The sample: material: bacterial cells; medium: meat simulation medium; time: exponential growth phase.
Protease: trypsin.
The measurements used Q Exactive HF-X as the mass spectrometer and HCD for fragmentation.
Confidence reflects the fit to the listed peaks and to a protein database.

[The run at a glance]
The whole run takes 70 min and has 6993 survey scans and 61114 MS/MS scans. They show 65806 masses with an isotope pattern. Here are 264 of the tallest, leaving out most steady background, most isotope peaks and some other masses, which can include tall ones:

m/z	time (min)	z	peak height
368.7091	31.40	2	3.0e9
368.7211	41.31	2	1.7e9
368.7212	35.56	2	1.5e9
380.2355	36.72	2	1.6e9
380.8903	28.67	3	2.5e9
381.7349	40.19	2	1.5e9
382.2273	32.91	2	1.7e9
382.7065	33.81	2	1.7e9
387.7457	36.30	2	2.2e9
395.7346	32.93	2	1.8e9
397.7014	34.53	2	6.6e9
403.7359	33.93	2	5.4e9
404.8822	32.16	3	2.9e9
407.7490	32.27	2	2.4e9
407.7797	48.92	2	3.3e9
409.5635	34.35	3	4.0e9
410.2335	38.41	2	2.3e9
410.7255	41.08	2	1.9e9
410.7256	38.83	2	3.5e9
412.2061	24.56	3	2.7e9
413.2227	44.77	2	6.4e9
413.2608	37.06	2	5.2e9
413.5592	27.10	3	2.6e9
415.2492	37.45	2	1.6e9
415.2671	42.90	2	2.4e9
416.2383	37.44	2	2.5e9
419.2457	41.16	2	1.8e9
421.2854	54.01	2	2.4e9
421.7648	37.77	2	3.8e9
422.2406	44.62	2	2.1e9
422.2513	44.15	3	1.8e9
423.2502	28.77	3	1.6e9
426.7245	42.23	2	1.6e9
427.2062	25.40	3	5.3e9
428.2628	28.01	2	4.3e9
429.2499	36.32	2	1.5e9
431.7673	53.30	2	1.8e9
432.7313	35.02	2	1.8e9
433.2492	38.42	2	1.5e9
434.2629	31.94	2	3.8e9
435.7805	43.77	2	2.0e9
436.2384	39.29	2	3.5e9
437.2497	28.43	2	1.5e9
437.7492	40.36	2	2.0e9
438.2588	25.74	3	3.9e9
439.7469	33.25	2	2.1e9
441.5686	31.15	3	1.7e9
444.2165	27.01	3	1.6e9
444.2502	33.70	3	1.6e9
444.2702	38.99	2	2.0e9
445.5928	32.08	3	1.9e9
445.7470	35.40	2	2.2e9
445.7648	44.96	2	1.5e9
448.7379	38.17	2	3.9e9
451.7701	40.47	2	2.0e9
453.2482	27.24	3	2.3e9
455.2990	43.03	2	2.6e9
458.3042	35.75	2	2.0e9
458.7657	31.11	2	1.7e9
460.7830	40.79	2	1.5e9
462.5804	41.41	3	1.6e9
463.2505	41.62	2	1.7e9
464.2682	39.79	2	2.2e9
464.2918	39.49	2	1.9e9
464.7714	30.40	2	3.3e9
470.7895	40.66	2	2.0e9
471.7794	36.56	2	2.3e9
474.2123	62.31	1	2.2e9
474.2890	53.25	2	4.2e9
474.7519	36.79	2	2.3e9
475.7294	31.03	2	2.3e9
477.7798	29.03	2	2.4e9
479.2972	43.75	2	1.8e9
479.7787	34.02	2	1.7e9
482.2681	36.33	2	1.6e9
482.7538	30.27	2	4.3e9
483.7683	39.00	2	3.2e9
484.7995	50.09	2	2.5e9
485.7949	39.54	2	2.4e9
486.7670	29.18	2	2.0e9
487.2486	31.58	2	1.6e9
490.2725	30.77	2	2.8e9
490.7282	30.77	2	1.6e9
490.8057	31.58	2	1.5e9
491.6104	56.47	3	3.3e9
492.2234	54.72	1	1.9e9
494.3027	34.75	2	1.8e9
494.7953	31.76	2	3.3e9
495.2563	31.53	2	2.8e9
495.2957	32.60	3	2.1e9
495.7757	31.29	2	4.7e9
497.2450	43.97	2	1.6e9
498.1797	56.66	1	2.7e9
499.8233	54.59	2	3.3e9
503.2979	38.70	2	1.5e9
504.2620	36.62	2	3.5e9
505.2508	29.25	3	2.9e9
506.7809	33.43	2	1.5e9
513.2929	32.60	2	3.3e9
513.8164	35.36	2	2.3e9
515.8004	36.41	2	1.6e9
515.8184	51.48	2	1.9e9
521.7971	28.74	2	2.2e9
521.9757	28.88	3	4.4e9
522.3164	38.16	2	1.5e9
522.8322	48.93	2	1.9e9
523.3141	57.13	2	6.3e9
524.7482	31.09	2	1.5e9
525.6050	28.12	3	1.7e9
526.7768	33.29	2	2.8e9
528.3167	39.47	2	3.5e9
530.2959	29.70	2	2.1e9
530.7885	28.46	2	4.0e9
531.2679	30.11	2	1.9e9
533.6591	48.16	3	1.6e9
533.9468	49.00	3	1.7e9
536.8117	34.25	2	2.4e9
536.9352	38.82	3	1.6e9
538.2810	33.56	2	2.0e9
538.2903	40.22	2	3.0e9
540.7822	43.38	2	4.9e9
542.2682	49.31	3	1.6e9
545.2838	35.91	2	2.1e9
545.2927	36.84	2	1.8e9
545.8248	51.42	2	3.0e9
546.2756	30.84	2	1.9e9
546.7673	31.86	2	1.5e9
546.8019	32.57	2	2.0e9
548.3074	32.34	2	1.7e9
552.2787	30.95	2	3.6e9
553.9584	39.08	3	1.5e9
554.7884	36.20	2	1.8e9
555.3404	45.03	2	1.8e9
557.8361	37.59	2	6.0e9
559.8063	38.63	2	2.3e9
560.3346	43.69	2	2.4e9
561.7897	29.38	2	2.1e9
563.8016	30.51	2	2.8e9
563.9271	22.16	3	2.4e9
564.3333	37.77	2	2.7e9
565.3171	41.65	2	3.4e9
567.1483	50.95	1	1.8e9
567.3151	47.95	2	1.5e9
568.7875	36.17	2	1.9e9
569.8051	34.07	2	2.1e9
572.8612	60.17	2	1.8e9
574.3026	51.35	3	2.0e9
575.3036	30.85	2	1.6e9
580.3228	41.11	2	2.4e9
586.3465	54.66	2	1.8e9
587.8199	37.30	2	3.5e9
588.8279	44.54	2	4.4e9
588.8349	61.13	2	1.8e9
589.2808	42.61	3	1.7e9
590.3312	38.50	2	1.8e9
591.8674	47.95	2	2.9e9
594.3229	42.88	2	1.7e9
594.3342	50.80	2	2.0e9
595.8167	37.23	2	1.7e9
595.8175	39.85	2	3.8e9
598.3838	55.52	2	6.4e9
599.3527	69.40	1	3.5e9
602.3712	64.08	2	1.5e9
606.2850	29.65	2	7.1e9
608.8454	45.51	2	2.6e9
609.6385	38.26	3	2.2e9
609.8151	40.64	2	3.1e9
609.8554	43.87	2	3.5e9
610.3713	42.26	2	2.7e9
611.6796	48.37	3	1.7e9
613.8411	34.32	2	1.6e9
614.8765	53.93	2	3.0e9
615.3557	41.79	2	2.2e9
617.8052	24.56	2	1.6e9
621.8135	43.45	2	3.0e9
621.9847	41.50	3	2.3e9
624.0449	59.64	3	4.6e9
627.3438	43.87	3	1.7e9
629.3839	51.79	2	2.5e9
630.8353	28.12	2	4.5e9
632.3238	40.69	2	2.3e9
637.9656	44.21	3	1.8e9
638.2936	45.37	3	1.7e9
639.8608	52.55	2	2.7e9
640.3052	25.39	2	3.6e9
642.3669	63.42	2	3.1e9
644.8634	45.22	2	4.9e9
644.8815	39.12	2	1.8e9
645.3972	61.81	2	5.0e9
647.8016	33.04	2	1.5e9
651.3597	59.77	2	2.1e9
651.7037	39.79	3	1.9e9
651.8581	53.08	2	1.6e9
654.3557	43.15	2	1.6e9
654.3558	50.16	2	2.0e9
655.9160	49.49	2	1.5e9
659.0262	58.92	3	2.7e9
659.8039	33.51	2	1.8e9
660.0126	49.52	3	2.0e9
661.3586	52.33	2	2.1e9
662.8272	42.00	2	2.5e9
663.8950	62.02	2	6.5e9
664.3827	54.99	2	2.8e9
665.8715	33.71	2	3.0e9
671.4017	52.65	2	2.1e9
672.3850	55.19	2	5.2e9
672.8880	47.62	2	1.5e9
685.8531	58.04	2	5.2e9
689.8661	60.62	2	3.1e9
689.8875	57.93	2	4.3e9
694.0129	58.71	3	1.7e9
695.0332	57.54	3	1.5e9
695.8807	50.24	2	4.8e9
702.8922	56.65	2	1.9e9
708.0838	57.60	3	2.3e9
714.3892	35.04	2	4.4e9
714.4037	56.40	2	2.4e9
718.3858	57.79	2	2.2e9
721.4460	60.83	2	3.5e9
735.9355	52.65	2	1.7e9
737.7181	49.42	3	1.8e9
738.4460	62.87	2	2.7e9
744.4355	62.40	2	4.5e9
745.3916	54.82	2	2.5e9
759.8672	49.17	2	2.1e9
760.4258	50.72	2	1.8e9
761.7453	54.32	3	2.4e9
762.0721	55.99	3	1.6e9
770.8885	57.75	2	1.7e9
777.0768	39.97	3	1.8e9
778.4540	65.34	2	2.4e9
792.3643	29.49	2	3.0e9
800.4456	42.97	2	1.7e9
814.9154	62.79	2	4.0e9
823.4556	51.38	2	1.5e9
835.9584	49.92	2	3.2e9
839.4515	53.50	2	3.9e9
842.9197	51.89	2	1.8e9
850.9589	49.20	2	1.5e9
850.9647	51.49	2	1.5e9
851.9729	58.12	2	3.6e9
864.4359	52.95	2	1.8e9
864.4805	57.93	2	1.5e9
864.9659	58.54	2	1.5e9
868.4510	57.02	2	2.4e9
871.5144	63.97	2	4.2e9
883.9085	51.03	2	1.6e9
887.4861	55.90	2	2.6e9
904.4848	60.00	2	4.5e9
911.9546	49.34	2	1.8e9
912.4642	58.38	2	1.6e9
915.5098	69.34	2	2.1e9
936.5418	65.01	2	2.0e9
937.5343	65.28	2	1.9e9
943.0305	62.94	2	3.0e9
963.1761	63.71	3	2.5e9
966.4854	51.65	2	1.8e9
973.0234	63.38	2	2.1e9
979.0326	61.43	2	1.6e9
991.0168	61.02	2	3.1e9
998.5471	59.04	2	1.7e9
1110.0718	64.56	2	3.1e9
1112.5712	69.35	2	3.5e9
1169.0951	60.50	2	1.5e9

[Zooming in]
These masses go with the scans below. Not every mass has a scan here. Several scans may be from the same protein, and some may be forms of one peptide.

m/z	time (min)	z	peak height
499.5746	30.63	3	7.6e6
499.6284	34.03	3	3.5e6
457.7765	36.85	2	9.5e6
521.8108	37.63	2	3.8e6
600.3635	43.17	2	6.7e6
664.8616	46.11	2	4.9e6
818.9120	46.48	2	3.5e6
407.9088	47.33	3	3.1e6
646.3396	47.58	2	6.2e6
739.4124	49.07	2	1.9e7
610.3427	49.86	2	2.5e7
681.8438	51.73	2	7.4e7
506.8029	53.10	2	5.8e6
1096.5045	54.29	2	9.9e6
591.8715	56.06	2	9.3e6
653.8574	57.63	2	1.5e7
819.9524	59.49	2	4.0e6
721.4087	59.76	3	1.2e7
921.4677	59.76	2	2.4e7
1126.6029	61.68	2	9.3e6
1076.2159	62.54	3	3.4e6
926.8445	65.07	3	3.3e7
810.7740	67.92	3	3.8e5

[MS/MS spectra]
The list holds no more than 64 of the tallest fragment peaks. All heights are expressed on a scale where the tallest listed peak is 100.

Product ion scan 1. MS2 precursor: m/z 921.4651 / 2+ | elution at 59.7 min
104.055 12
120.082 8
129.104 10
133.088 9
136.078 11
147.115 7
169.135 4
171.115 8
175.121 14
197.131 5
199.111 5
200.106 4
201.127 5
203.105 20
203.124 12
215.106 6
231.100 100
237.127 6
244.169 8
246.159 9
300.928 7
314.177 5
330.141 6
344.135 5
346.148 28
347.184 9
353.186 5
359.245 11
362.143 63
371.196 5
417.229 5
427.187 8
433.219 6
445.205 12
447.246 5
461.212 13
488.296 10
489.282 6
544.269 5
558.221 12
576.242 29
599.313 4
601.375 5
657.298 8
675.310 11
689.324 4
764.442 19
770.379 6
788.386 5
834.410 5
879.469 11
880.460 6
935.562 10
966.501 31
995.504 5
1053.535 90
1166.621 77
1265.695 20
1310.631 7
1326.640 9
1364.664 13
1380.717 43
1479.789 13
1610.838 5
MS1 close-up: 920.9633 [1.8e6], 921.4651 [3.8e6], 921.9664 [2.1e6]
What each peak is:
ion	m/z
b2	231.100
y9	1053.535
y10	1166.621
b3	362.143
y12	1380.717
y8	966.501
b5	576.242
internal MVD	346.148
a2	203.105
y11	1265.695
y6	764.442
y1	175.121
y13	1479.789
b4	461.212
imm M	104.055
y7	879.469
imm Y	136.078
y3	359.245
b6	675.310
y2	246.159
b6-H2O	657.298
internal VD	215.106
a4	433.219
b7-H2O	770.379
internal VDV	314.177
internal LS	201.127
b3-H2O	344.135
y5	601.375
y14	1610.838
Proposed peptide: TEMVDVLSSDYIELAR picked at isotope +1
ID confidence: near certain, 99%
Other candidates: none
Protein: ABC transporter permease (CKN69_08175, A0A2R7ZZY5)

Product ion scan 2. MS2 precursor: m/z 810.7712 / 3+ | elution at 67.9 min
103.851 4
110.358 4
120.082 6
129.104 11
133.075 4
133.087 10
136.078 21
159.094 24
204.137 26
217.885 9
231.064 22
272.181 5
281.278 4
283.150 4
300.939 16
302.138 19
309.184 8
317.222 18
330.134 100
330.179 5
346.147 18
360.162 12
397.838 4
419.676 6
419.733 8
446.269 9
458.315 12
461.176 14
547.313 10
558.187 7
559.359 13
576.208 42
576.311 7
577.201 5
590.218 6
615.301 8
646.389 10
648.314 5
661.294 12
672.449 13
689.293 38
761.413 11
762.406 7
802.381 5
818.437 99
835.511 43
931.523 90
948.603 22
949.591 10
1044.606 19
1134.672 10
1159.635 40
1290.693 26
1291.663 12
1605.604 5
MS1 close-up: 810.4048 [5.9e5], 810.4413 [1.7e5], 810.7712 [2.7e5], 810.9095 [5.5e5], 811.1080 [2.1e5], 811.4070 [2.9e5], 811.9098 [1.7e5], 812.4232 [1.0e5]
What each peak is:
ion	m/z
y7	835.511
imm W	159.094
y8	948.603
imm Y	136.078
y5	559.359
y6	672.449
y4	458.315
y9	1134.672
b5	576.311
b11^2+	648.314
Proposed peptide: YGLNKPMAEQYWIYITGLLR picked at isotope +1
ID confidence: very likely, 85%
Other candidates: none
Protein: ABC transporter permease (CKN69_08175, A0A2R7ZZY5)

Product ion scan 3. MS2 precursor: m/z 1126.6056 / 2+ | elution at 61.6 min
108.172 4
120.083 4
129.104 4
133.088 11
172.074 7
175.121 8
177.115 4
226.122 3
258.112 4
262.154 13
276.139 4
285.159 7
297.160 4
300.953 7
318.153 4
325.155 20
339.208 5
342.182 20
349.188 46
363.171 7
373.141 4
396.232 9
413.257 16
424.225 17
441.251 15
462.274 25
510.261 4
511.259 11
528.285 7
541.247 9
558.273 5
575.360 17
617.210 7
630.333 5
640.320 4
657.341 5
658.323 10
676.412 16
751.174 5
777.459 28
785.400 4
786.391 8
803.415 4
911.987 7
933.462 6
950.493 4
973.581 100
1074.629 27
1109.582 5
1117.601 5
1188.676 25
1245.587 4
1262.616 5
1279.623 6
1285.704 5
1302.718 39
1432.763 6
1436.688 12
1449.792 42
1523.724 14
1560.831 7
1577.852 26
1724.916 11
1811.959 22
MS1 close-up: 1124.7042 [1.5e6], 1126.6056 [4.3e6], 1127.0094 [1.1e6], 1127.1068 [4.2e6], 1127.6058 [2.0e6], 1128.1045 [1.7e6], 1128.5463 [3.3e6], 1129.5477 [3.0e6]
What each peak is:
ion	m/z
y9	973.581
y3	349.188
y13	1449.792
y12	1302.718
y7	777.459
y10	1074.629
y14	1577.852
y4	462.274
y11	1188.676
y16	1811.959
b4-NH3	325.155
b4	342.182
b5-NH3	424.225
y5	575.360
y6	676.412
a5	413.257
b5	441.251
y2	262.154
y15	1724.916
b6-NH3	511.259
b7-NH3	658.323
b8-NH3	786.391
y1	175.121
b3	285.159
y14-NH3	1560.831
b6	528.285
internal SFQ	363.171
b2	172.074
b9-NH3	933.462
b12	1279.623
y13-NH3	1432.763
precursor-H2O^2+	1117.601
b7-H2O	657.341
b9	950.493
imm F	120.083
internal FQ	276.139
b8	803.415
b8-H2O	785.400
Proposed peptide: GNLGVSFQFNNTPVTTLLSSR
ID confidence: near certain, 99%
Other candidates: none
Protein: ABC transporter permease (CKN69_08175, A0A2R7ZZY5)

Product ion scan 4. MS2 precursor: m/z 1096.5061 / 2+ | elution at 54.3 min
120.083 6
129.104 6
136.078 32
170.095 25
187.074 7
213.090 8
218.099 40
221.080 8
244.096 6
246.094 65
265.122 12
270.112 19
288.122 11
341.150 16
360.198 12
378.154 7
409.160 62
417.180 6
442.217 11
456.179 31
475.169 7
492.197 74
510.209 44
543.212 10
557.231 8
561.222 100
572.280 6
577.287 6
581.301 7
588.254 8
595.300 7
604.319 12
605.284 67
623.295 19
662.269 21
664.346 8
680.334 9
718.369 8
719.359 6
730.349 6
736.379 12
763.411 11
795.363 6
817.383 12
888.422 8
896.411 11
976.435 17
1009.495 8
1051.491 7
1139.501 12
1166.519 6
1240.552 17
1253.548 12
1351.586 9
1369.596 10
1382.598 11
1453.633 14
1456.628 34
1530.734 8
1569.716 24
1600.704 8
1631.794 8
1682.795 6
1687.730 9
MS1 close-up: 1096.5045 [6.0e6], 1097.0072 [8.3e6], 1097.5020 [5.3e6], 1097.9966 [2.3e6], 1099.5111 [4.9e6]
What each peak is:
ion	m/z
y6	561.222
b4-H2O	492.197
b5-H2O	605.284
b2	246.094
b3	409.160
b4	510.209
a2	218.099
y14	1456.628
imm Y	136.078
internal PDGAD	456.179
y15	1569.716
y7	662.269
b5	623.295
internal PDG	270.112
y10	976.435
y12	1240.552
internal PDGA	341.150
b6	736.379
internal YT	265.122
y11	1139.501
internal ADT	288.122
y13	1369.596
y6-H2O	543.212
y13-H2O	1351.586
internal PD	213.090
b14	1631.794
b6-H2O	718.369
b13	1530.734
y2	221.080
internal AD	187.074
a5	595.300
b6-NH3	719.359
internal DGA	244.096
y16	1682.795
Proposed peptide: NMYTIISETYKADTPDGADS
ID confidence: near certain, 99%
Other candidates: none
Protein: RQC P-site tRNA stabilizing factor (rqcP, A0A2R8A3D1)

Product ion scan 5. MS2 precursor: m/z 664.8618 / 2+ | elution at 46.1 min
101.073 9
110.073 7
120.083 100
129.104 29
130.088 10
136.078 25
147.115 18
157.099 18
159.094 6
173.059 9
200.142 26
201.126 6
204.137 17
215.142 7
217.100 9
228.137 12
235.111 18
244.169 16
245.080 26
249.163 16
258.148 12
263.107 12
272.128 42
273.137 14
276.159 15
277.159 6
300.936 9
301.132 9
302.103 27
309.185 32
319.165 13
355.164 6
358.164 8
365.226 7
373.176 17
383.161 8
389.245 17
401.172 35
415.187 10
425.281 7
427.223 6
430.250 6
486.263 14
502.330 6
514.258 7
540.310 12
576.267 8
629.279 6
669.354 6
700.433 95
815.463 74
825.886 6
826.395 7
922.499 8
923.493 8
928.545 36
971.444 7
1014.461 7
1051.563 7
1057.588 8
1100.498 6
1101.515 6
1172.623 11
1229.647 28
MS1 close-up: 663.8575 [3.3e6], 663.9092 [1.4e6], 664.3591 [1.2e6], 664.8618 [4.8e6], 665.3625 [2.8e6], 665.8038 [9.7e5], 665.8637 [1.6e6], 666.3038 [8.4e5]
What each peak is:
ion	m/z
y6	700.433
y7	815.463
b3	272.128
y8	928.545
b4	401.172
a2	129.104
y11	1229.647
internal GDE	302.103
internal DE	245.080
y1	147.115
b2	157.099
a4	373.176
y3	389.245
y2	276.159
a5	486.263
y2-H2O	258.148
y10	1172.623
internal GDEI	415.187
y1-NH3	130.088
internal GD	173.059
b4-H2O	383.161
y9	1057.588
internal DEI	358.164
internal TL	215.142
internal PTLI	425.281
b5	514.258
y4	502.330
internal IDPT	427.223
Proposed peptide: VGDEIDPTLIEK
ID confidence: near certain, 99%
Other candidates: none
Protein: Transcription antiterminator BglG (CKN69_04410, A0A7Z8G6H6)

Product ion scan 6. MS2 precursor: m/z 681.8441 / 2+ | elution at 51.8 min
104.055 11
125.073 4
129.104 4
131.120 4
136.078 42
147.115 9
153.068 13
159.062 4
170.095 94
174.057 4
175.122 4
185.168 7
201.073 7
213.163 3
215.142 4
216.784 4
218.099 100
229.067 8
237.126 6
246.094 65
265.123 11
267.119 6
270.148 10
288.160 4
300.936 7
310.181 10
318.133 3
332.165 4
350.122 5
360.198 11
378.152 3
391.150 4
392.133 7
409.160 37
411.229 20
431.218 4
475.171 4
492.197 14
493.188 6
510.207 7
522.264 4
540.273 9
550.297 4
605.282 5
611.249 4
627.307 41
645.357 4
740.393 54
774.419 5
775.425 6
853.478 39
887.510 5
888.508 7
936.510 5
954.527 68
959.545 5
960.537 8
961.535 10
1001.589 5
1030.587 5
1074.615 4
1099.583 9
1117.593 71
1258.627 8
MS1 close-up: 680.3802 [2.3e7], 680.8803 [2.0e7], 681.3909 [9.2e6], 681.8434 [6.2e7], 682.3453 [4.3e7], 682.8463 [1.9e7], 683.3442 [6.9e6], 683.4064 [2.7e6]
Compared with scan 4, this peptide measures about 829.32 Da lighter. Shared peaks include that scan's b2, b3 and b4. Shifted by that mass: scan 4's y10 to 147.115 (y1 here), y11 to 310.181 (y2 here), y12 to 411.229 (y3 here), y13 to 540.273 (y4 here), y14 to 627.307 (y5 here).
What each peak is:
ion	m/z
a2	218.099
y9	1117.593
y8	954.527
b2	246.094
y6	740.393
imm Y	136.078
y5	627.307
y7	853.478
b3	409.160
y3	411.229
b4-H2O	492.197
imm M	104.055
internal YT	265.123
y2	310.181
y4	540.273
y1	147.115
y9-H2O	1099.583
b2-NH3	229.067
b4	510.207
b3-NH3	392.133
internal YT-CO	237.126
b5-H2O	605.282
y8-H2O	936.510
internal TI	215.142
y1-H2O	129.104
b3-H2O	391.150
y9-H2O^2+	550.297
y4-H2O	522.264
internal ISET	431.218
internal SET	318.133
Proposed peptide: NMYTIISETYK
ID confidence: near certain, 99%
Other candidates: none
Protein: RQC P-site tRNA stabilizing factor (rqcP, A0A2R8A3D1)

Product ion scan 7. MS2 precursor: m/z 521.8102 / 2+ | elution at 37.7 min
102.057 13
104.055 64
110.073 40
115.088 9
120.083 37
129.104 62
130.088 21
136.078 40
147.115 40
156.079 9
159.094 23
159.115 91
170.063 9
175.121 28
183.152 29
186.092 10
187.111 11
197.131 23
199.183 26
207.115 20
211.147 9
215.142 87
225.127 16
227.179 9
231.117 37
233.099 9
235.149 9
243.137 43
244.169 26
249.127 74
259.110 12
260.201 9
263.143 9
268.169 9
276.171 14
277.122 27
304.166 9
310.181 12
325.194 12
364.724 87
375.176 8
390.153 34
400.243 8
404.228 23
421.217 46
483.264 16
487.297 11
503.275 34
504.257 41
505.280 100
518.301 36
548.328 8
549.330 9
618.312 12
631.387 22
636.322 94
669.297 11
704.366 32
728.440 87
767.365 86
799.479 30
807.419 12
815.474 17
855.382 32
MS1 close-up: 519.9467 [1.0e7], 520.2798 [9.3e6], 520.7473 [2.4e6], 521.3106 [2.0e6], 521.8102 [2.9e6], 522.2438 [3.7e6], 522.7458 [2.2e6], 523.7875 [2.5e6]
What each peak is:
ion	m/z
y7^2+	364.724
a2	215.142
y7	728.440
y1-H2O	129.104
b2	243.137
y1	147.115
y5	518.301
y8	799.479
y6	631.387
y1-NH3	130.088
internal PINSA	483.264
b2-H2O	225.127
a1	102.057
internal PIN	325.194
y8^2+	400.243
Proposed peptide: ELAPINSAVK picked at isotope +1
ID confidence: near certain, 99%
Other candidates: none
Protein: histidine kinase (CKN69_05535, A0A7Z8G4L7)

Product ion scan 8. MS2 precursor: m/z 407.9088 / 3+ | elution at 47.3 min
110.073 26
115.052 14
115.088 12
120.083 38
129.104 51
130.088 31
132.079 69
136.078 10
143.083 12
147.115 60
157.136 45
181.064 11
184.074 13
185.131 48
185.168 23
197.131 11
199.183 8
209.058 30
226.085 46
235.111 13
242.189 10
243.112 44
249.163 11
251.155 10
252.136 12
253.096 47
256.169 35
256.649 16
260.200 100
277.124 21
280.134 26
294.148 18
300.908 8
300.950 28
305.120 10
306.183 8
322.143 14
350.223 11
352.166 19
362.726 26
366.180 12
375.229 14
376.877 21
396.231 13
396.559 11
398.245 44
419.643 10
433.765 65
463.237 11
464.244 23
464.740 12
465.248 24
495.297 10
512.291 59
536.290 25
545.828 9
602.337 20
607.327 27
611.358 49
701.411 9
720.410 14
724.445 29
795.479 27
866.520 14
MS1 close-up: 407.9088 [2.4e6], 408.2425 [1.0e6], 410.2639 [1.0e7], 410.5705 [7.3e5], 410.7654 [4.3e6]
What each peak is:
ion	m/z
y2	260.200
y8^2+	433.765
y1	147.115
y4	512.291
y1-H2O	129.104
b6	611.358
internal LA	185.131
internal HD	253.096
b2-NH3	226.085
internal LA-CO	157.136
y7^2+	398.245
b2	243.112
internal LAA	256.169
y1-NH3	130.088
y6	724.445
y7	795.479
y6^2+	362.726
imm H	110.073
internal LVHD	465.248
internal VHD	352.166
y4^2+	256.649
y8	866.520
y3	375.229
internal AA-CO	115.088
internal AA	143.083
internal HDI	366.180
internal LVH	350.223
y2-H2O	242.189
y10-NH3^2+	545.828
y5^2+	306.183
Proposed peptide: NQLAALVHDIK
ID confidence: near certain, 99%
Other candidates: none
Protein: histidine kinase (CKN69_05535, A0A7Z8G4L7)

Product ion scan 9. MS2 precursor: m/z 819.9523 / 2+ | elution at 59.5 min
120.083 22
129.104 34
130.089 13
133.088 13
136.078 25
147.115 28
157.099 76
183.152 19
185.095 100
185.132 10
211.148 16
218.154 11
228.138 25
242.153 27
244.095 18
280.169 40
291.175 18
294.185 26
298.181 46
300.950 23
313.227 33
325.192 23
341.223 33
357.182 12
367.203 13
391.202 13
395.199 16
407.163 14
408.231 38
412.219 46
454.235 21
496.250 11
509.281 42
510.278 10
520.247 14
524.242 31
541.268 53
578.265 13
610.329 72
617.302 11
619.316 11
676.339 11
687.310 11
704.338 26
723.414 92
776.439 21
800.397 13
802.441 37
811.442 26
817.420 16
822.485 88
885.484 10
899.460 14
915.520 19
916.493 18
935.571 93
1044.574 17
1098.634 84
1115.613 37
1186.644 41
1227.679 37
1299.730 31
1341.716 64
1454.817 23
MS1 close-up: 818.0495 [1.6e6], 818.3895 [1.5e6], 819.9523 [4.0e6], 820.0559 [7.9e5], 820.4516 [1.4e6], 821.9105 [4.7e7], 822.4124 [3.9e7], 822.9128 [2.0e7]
What each peak is:
ion	m/z
b2	185.095
y8	935.571
y6	723.414
y7	822.485
y9	1098.634
a2	157.099
y5	610.329
y11	1341.716
b5	541.268
b3	298.181
y4	509.281
b3-H2O	280.169
y3	408.231
y10	1227.679
y1-H2O	129.104
b5-NH3	524.242
y1	147.115
y2	294.185
precursor-NH3^2+	811.442
b6	704.338
internal LN	228.138
imm Y	136.078
y12	1454.817
internal PLN	325.192
imm F	120.083
y13^2+	776.439
internal PLNE	454.235
internal PL-CO	183.152
b8	916.493
internal NE	244.095
internal PL	211.148
b7	817.420
b4-NH3	395.199
internal NEY	407.163
b8-NH3	899.460
internal LNEY	520.247
y3-NH3	391.202
y1-NH3	130.089
b7-NH3	800.397
internal LNE	357.182
b6-NH3	687.310
internal PLNEY	617.302
a6	676.339
Proposed peptide: SPLNEYLVLTTNFK
ID confidence: near certain, 99%
Other candidates: none
Protein: histidine kinase (CKN69_05535, A0A7Z8G4L7)
Probably mixed in: LAGVLAAELGEDVALAK, 2+, precursor 820.48. Ions: b2 185.132, y2 218.154, b3 242.153, b4 341.223, y8 802.441, y10 1044.574, y11 1115.613, y12 1186.644, y13 1299.730

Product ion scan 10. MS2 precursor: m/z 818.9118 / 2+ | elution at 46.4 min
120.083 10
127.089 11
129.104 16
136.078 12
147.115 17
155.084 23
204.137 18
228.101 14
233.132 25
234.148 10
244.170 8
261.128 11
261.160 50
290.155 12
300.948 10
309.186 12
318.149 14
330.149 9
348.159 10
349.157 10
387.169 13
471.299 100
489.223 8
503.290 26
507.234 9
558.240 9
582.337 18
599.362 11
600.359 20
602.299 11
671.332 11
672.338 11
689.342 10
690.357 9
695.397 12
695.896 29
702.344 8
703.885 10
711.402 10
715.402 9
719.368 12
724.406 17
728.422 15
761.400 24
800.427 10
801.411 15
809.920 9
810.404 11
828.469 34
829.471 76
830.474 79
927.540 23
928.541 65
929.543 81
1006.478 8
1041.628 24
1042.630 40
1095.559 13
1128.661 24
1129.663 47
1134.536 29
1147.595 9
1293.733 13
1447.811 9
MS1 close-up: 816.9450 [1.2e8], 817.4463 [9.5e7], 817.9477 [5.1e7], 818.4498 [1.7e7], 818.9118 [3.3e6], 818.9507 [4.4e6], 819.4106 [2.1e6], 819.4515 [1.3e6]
What each peak is:
ion	m/z
b9	1134.536
y5	503.290
y13^2+	761.400
y1	147.115
y1-H2O	129.104
b3	387.169
precursor-NH3^2+	810.404
y12^2+	703.885
y2	234.148
imm F	120.083
b12^2+	702.344
b8	1006.478
Proposed peptide: DDRPFEVFQPTASK
ID confidence: very likely, 90%
Other candidates: none
Protein: DUF1033 domain-containing protein (CKN69_12535, A0A2R8A1L2)

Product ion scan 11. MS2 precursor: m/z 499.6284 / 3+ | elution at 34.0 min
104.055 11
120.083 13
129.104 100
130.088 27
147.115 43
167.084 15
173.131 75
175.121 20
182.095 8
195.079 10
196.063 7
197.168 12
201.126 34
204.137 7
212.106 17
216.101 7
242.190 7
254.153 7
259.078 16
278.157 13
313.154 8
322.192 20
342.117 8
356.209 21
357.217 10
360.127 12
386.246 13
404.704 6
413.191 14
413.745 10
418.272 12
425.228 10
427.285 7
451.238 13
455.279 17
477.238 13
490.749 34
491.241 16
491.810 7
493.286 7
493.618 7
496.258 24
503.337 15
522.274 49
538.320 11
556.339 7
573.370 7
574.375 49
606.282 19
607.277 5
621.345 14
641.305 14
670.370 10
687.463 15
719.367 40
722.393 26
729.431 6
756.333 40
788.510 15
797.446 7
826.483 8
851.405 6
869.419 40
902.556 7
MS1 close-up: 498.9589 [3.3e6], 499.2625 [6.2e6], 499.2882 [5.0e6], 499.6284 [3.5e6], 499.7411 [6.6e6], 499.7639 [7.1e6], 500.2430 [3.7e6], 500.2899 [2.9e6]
What each peak is: none made
Proposed peptide: unassigned

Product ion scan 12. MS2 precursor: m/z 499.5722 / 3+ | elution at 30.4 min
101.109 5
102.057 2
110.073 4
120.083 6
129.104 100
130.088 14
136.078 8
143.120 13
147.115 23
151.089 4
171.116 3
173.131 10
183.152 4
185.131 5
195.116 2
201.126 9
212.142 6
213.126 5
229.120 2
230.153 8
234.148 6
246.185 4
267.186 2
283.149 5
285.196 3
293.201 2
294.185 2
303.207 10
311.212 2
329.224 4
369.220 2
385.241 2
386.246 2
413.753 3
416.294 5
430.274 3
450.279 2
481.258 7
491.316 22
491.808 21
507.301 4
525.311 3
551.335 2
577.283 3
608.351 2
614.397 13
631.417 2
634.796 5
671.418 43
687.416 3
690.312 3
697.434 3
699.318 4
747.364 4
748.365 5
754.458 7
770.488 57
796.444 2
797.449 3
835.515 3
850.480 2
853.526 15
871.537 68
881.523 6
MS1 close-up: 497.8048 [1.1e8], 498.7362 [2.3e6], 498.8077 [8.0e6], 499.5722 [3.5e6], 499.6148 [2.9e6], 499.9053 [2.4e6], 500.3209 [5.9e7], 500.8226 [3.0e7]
What each peak is:
ion	m/z
y1-H2O	129.104
y1	147.115
y1-NH3	130.088
a2	201.126
y2	234.148
imm K	101.109
y11^2+	634.796
y12^2+	699.318
y10^2+	577.283
y12-H2O^2+	690.312
b2	229.120
imm E	102.057
Proposed peptide: VEDSSMEKEVESK
ID confidence: very likely, 90%
Other candidates: none
Protein: histidine kinase (CKN69_05535, A0A7Z8G4L7)

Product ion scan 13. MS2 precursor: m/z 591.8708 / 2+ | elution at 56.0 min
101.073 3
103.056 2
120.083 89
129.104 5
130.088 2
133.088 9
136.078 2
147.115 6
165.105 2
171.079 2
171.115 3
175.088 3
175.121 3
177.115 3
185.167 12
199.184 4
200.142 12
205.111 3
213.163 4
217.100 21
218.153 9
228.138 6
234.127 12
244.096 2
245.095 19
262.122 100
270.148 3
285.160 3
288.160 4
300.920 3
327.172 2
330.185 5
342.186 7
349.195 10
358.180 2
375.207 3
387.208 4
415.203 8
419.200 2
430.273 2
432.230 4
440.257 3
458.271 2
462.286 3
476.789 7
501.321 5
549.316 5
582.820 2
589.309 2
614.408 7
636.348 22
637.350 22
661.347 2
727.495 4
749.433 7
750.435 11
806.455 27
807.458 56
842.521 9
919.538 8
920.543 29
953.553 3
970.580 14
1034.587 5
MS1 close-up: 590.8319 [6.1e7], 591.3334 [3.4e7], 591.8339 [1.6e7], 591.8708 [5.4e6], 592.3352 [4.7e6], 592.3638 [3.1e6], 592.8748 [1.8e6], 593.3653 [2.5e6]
What each peak is:
ion	m/z
y8	970.580
a2	185.167
y7	842.521
y5	614.408
y8-H2O^2+	476.789
y4	501.321
b2	213.163
y6	727.495
imm Q	101.073
y8-NH3	953.553
y1	175.121
Proposed peptide: IVQDILNIVR
ID confidence: very likely, 90%
Other candidates: none
Protein: Transcription antiterminator BglG (CKN69_04410, A0A7Z8G6H6)
Probably mixed in: FNIGISSLMAK, 2+, precursor 590.83. Ions: y1 147.115, y2 218.153, b2 262.122, y3 349.195, b3 375.207, b4 432.230, y5 549.316, y6 636.348, y7 749.433, y8 806.455, y9 919.538

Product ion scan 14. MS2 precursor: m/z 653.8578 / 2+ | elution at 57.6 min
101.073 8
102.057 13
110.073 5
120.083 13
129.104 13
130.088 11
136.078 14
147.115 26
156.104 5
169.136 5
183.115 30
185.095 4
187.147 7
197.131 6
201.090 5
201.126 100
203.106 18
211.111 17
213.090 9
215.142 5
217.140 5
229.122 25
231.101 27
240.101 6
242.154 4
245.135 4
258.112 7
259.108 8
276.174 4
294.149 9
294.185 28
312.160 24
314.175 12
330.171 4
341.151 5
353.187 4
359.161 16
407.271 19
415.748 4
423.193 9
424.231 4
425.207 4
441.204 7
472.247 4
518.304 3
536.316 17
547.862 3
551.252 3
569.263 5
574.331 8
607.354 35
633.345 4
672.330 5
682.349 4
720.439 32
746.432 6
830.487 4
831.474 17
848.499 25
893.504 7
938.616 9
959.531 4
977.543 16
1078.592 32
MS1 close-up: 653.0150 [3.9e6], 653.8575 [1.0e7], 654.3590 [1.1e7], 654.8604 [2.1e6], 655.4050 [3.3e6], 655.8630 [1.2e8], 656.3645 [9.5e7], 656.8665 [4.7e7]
What each peak is:
ion	m/z
a2	201.126
y5	607.354
y6	720.439
y9	1078.592
y2	294.185
internal TE	231.101
y1	147.115
y7	848.499
b2	229.122
b3-H2O	312.160
y3	407.271
internal TE-CO	203.106
y4	536.316
y7-NH3	831.474
b2-H2O	211.111
internal TEQ	359.161
y8	977.543
imm F	120.083
a1	102.057
y1-H2O	129.104
internal LAE	314.175
y1-NH3	130.088
internal TE-H2O	213.090
imm Q	101.073
b4-H2O	441.204
internal EQ	258.112
internal EQ-H2O	240.101
internal AE	201.090
b5-H2O	569.263
internal TEQ-H2O	341.151
y8-H2O	959.531
y7-H2O^2+	415.748
b3	330.171
y7-H2O	830.487
internal QL	242.154
b6-H2O	682.349
internal TEQL	472.247
y2-H2O	276.174
y4-H2O	518.304
Proposed peptide: EVTEQLAELFK
ID confidence: near certain, 99%
Other candidates: none
Protein: Transcription antiterminator BglG (CKN69_04410, A0A7Z8G6H6)

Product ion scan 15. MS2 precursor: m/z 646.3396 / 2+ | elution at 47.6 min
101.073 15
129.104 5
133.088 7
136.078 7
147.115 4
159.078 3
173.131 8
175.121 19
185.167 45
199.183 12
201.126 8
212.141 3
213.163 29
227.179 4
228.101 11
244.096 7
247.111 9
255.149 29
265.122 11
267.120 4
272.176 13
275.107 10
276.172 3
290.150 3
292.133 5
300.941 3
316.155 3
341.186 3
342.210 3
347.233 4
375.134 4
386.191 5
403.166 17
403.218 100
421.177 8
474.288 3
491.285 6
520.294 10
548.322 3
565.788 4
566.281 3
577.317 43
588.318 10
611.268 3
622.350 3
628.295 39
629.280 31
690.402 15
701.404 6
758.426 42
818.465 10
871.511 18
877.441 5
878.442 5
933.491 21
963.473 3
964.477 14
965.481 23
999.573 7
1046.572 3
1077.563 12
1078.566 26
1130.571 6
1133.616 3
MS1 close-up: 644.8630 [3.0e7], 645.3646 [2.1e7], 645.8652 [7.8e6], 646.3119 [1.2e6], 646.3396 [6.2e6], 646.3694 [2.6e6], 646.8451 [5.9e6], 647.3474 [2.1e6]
What each peak is:
ion	m/z
y7	758.426
y1	175.121
y8	871.511
b3-H2O	403.166
imm Q	101.073
a2	265.122
y5	588.318
b2-H2O	275.107
b3	421.177
y9	999.573
imm Y	136.078
y9-H2O^2+	491.285
y6	701.404
y2	290.150
Proposed peptide: EYQIGLNAIDR
ID confidence: very likely, 90%
Other candidates: none
Protein: Transcription antiterminator BglG (CKN69_04410, A0A7Z8G6H6)

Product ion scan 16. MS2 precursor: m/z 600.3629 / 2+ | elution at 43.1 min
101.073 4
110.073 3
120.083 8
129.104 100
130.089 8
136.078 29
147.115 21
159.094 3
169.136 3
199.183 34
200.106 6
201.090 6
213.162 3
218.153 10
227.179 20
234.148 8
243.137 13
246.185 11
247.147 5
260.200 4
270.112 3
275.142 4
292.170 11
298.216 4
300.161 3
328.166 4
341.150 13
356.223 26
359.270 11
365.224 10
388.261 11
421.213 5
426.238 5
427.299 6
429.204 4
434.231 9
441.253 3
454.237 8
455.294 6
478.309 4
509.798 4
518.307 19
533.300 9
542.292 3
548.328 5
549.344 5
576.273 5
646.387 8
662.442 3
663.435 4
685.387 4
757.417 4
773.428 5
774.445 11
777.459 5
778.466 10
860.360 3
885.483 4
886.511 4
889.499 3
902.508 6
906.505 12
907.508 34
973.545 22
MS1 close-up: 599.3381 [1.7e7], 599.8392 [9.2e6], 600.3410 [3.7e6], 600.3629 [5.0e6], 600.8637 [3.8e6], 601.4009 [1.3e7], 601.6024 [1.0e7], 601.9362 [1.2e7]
What each peak is:
ion	m/z
y1-H2O	129.104
a2	199.183
y9	973.545
y1	147.115
b2	227.179
y7	774.445
y4	434.231
y5	533.300
y1-NH3	130.089
y6	646.387
y2	234.148
y8	902.508
b3	298.216
internal AQQ	328.166
y8-NH3	885.483
y7-NH3	757.417
imm Q	101.073
internal VAE	300.161
internal LAQQ	441.253
Proposed peptide: LLAQQIVAESK
ID confidence: near certain, 99%
Other candidates: none
Protein: histidine kinase (CKN69_05535, A0A7Z8G4L7)
Probably mixed in: YKEDIALFAK, 2+, precursor 599.34. Ions: y2 218.153, b2 292.170, y3 365.224, b3 421.213, y4 478.309, y5 549.344, y7 777.459, y8 906.505

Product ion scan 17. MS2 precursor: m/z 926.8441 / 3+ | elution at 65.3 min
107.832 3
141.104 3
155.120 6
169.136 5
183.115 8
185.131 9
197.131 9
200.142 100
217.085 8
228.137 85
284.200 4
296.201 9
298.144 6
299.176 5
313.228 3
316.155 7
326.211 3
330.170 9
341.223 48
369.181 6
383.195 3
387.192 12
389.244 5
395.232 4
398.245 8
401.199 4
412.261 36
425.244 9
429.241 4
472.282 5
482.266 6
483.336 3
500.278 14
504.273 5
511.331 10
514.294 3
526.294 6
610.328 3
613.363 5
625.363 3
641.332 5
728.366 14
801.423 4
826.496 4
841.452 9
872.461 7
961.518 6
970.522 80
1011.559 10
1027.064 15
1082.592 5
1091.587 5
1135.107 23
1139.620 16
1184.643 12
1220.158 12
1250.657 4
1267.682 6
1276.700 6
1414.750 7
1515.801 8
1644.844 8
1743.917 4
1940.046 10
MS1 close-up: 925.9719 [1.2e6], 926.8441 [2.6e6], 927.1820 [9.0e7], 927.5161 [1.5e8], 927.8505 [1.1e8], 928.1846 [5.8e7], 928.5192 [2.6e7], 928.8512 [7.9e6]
What each peak is: none made
Proposed peptide: unknown

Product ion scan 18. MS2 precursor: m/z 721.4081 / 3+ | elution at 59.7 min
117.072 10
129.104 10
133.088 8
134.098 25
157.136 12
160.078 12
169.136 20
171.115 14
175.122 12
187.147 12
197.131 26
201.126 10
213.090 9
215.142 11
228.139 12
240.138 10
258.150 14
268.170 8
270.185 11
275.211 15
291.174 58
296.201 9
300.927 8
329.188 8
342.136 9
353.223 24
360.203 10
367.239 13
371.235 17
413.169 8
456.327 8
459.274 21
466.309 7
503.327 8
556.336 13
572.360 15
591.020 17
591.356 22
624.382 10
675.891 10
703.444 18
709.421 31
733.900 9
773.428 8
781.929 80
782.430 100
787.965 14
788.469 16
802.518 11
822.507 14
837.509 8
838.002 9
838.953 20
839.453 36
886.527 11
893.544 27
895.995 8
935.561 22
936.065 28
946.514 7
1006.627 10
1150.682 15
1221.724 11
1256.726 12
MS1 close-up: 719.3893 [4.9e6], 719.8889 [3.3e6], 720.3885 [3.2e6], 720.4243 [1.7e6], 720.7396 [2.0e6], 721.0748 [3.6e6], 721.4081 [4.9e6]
What each peak is:
ion	m/z
y15^2+ M+1	782.430
y15^2+	781.929
y16^2+ M+1	839.453
y6	709.421
y8	893.544
b4-H2O	353.223
y4	459.274
y16^2+	838.953
b4	371.235
y5	572.360
y11	1150.682
y7	822.507
internal GVT	258.150
b2	171.115
y1	175.122
y12	1221.724
b3	270.185
y9	1006.627
internal GVT-H2O	240.138
y3	360.203
y13^2+	675.891
internal PDE	342.136
internal TLN	329.188
internal PDEA	413.169
b5-H2O	466.309
Proposed peptide: LGVTLNPDEAGSIALHIVNAR picked at isotope +2
ID confidence: toss-up, 50%
Other candidates: LGVTLN(+0.98)PDEAGSIALHIVNAR picked at isotope +1 (toss-up, 45%)
The extra dalton could be deamidation or an isotope peak.
Protein: Transcription antiterminator BglG (CKN69_04410, A0A7Z8G6H6)

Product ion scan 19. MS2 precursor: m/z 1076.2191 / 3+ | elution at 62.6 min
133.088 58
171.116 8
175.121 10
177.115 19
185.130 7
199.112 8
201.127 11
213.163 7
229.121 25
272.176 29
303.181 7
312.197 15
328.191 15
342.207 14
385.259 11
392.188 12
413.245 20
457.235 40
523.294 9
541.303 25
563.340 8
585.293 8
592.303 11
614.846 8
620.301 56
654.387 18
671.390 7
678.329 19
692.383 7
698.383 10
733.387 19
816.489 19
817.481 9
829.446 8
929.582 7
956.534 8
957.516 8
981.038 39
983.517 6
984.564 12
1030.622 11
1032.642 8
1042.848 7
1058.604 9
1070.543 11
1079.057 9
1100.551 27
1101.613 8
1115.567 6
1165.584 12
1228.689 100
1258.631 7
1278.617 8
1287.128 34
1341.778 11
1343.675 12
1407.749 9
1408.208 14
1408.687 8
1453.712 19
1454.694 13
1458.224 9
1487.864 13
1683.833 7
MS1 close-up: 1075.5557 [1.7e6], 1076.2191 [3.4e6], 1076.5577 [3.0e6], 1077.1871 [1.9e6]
What each peak is:
ion	m/z
y21^2+	1287.128
b6	541.303
b4	413.245
b26-H2O^2+	1453.712
b7	654.387
b3	312.197
y22^2+	1343.675
y19^2+	1165.584
precursor-NH3^3+	1070.543
y1	175.121
b6-H2O	523.294
y25^2+	1458.224
b2	199.112
a2	171.116
y7	957.516
y4	563.340
y6	829.446
y21-NH3^2+	1278.617
y20^2+	1258.631
y2	303.181
y5	692.383
Proposed peptide: TPLTGAIGWTELLNETELNSEQHEFIQR
ID confidence: very likely, 90%
Other candidates: none
Protein: histidine kinase (CKN69_05535, A0A7Z8G4L7)

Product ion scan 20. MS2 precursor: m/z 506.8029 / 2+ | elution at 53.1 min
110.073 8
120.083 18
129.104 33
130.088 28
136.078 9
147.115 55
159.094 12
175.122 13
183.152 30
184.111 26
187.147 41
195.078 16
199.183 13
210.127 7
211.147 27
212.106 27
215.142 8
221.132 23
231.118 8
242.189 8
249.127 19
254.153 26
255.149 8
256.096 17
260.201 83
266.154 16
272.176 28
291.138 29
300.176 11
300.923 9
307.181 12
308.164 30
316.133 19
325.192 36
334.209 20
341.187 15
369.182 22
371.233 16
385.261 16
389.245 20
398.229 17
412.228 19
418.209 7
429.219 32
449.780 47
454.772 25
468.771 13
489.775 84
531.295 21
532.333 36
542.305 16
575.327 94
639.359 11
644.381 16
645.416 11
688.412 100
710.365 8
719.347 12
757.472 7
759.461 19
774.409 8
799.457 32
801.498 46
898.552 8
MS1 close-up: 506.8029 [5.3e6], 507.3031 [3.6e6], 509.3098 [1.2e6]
What each peak is:
ion	m/z
y5	688.412
y4	575.327
y2	260.201
y1	147.115
y7^2+	449.780
y6	801.498
b3	325.192
y1-H2O	129.104
internal IWE	429.219
internal PL-CO	183.152
b3-NH3	308.164
y1-NH3	130.088
b2	212.106
internal PL	211.147
a2	184.111
y3	389.245
internal WE	316.133
b2-NH3	195.078
y3-H2O	371.233
internal LIWE	542.305
imm W	159.094
b3-H2O	307.181
internal IW	300.176
internal PLIWE	639.359
y7	898.552
y2-H2O	242.189
Proposed peptide: NPLIWEIK
ID confidence: near certain, 99%
Other candidates: none
Protein: Transcription antiterminator BglG (CKN69_04410, A0A7Z8G6H6)

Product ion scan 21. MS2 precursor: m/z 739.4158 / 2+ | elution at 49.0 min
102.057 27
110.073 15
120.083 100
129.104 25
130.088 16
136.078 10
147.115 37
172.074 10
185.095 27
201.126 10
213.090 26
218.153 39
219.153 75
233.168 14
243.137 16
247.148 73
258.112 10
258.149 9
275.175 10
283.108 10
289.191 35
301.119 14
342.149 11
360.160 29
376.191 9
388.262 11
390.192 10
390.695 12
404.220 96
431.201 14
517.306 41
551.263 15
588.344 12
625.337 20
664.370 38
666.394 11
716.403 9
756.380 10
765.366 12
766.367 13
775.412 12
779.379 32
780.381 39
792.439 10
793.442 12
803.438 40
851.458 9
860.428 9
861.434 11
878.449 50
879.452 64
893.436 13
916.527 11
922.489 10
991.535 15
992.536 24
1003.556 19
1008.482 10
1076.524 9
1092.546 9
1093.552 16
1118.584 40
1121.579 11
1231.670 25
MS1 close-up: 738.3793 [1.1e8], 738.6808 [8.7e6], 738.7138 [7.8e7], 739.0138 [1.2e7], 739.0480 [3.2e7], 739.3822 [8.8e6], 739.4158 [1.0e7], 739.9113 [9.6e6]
What each peak is:
ion	m/z
imm F	120.083
a2	219.153
b2	247.148
y4	517.306
y10	1118.584
y7	803.438
y1	147.115
imm E	102.057
y1-H2O	129.104
y11	1231.670
y9	1003.556
y1-NH3	130.088
y5	588.344
y3	388.262
y8	916.527
y2	275.175
internal FID	376.191
y2-NH3	258.149
y6	716.403
Proposed peptide: VFIDSLSQAEIQK
ID confidence: very likely, 90%
Other candidates: none
Protein: Organic hydroperoxide resistance protein (CKN69_10695, A0A2R8A0K5)

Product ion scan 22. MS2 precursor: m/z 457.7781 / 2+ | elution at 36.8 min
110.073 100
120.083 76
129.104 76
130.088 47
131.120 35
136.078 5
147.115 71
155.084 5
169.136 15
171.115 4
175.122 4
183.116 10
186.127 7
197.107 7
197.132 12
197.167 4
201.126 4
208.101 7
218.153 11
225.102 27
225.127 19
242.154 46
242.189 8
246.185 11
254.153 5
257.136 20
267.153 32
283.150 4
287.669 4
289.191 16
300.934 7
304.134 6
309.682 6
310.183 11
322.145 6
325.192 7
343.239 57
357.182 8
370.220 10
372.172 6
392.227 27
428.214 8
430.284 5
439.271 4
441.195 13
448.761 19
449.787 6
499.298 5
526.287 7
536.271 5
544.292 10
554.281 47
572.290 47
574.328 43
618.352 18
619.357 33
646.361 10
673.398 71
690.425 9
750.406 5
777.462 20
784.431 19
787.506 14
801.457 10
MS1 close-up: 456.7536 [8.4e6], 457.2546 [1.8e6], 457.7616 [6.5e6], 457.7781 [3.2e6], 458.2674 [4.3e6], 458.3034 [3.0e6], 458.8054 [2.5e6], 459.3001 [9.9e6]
What each peak is:
ion	m/z
y1-H2O	129.104
y7	673.398
y1	147.115
y1-NH3	130.088
b2	242.154
y6	574.328
y8-NH3	784.431
b2-NH3	225.127
y3	289.191
y2	218.153
y8	801.457
internal N(+0.98)GLA	357.182
y6^2+	287.669
y2-NH3	201.126
Proposed peptide: IQVN(+0.98)GLAAK
ID confidence: very likely, 95%
Other candidates: none
Protein: RQC P-site tRNA stabilizing factor (rqcP, A0A2R8A3D1)

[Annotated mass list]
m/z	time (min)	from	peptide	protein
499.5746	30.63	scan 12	VEDSSMEKEVESK	histidine kinase (A0A7Z8G4L7)
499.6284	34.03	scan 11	unknown	-
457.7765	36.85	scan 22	IQVN(+0.98)GLAAK	rqcP
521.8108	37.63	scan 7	ELAPINSAVK picked at isotope +1	histidine kinase (A0A7Z8G4L7)
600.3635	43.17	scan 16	LLAQQIVAESK	histidine kinase (A0A7Z8G4L7)
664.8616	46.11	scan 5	VGDEIDPTLIEK	Transcription antiterminator BglG (A0A7Z8G6H6)
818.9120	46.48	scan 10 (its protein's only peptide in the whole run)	DDRPFEVFQPTASK	DUF1033 domain-containing protein (A0A2R8A1L2) (rests on one peptide)
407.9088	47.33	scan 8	NQLAALVHDIK	histidine kinase (A0A7Z8G4L7)
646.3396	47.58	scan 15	EYQIGLNAIDR	Transcription antiterminator BglG (A0A7Z8G6H6)
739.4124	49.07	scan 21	VFIDSLSQAEIQK	Organic hydroperoxide resistance protein (A0A2R8A0K5)
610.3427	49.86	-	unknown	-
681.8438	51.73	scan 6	NMYTIISETYK	rqcP
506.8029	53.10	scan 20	NPLIWEIK	Transcription antiterminator BglG (A0A7Z8G6H6)
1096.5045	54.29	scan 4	NMYTIISETYKADTPDGADS	rqcP
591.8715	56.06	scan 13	IVQDILNIVR	Transcription antiterminator BglG (A0A7Z8G6H6)
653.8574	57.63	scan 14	EVTEQLAELFK	Transcription antiterminator BglG (A0A7Z8G6H6)
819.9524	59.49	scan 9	SPLNEYLVLTTNFK	histidine kinase (A0A7Z8G4L7)
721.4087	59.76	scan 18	LGVTLNPDEAGSIALHIVNAR picked at isotope +2 (uncertain)	Transcription antiterminator BglG (A0A7Z8G6H6)
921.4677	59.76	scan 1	TEMVDVLSSDYIELAR picked at isotope +1	ABC transporter permease (A0A2R7ZZY5)
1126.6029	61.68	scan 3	GNLGVSFQFNNTPVTTLLSSR	ABC transporter permease (A0A2R7ZZY5)
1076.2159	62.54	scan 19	TPLTGAIGWTELLNETELNSEQHEFIQR	histidine kinase (A0A7Z8G4L7)
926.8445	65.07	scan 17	unknown	-
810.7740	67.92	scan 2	YGLNKPMAEQYWIYITGLLR picked at isotope +1	ABC transporter permease (A0A2R7ZZY5)

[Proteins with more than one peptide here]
- Scans 1, 2 and 3: 3 peptides of ABC transporter permease (CKN69_08175, A0A2R7ZZY5). These scans cover residues 56-96 and 197-212 of its 314 residues.
- Scans 4, 6 and 22: 3 peptides of RQC P-site tRNA stabilizing factor (rqcP, A0A2R8A3D1). These scans cover residues 28-36 and 74-93 of its 93 residues.
- Scans 5, 13, 14, 15, 18 and 20: 6 peptides of Transcription antiterminator BglG (CKN69_04410, A0A7Z8G6H6). These scans cover residues 35-46, 54-64, 116-123, 129-139, 144-164 and 179-188 of its 277 residues.
- Scans 7, 8, 9, 12, 16 and 19: 6 peptides of histidine kinase (CKN69_05535, A0A7Z8G4L7). These scans cover residues 31-41, 48-74, 151-160 and 209-247 of its 426 residues.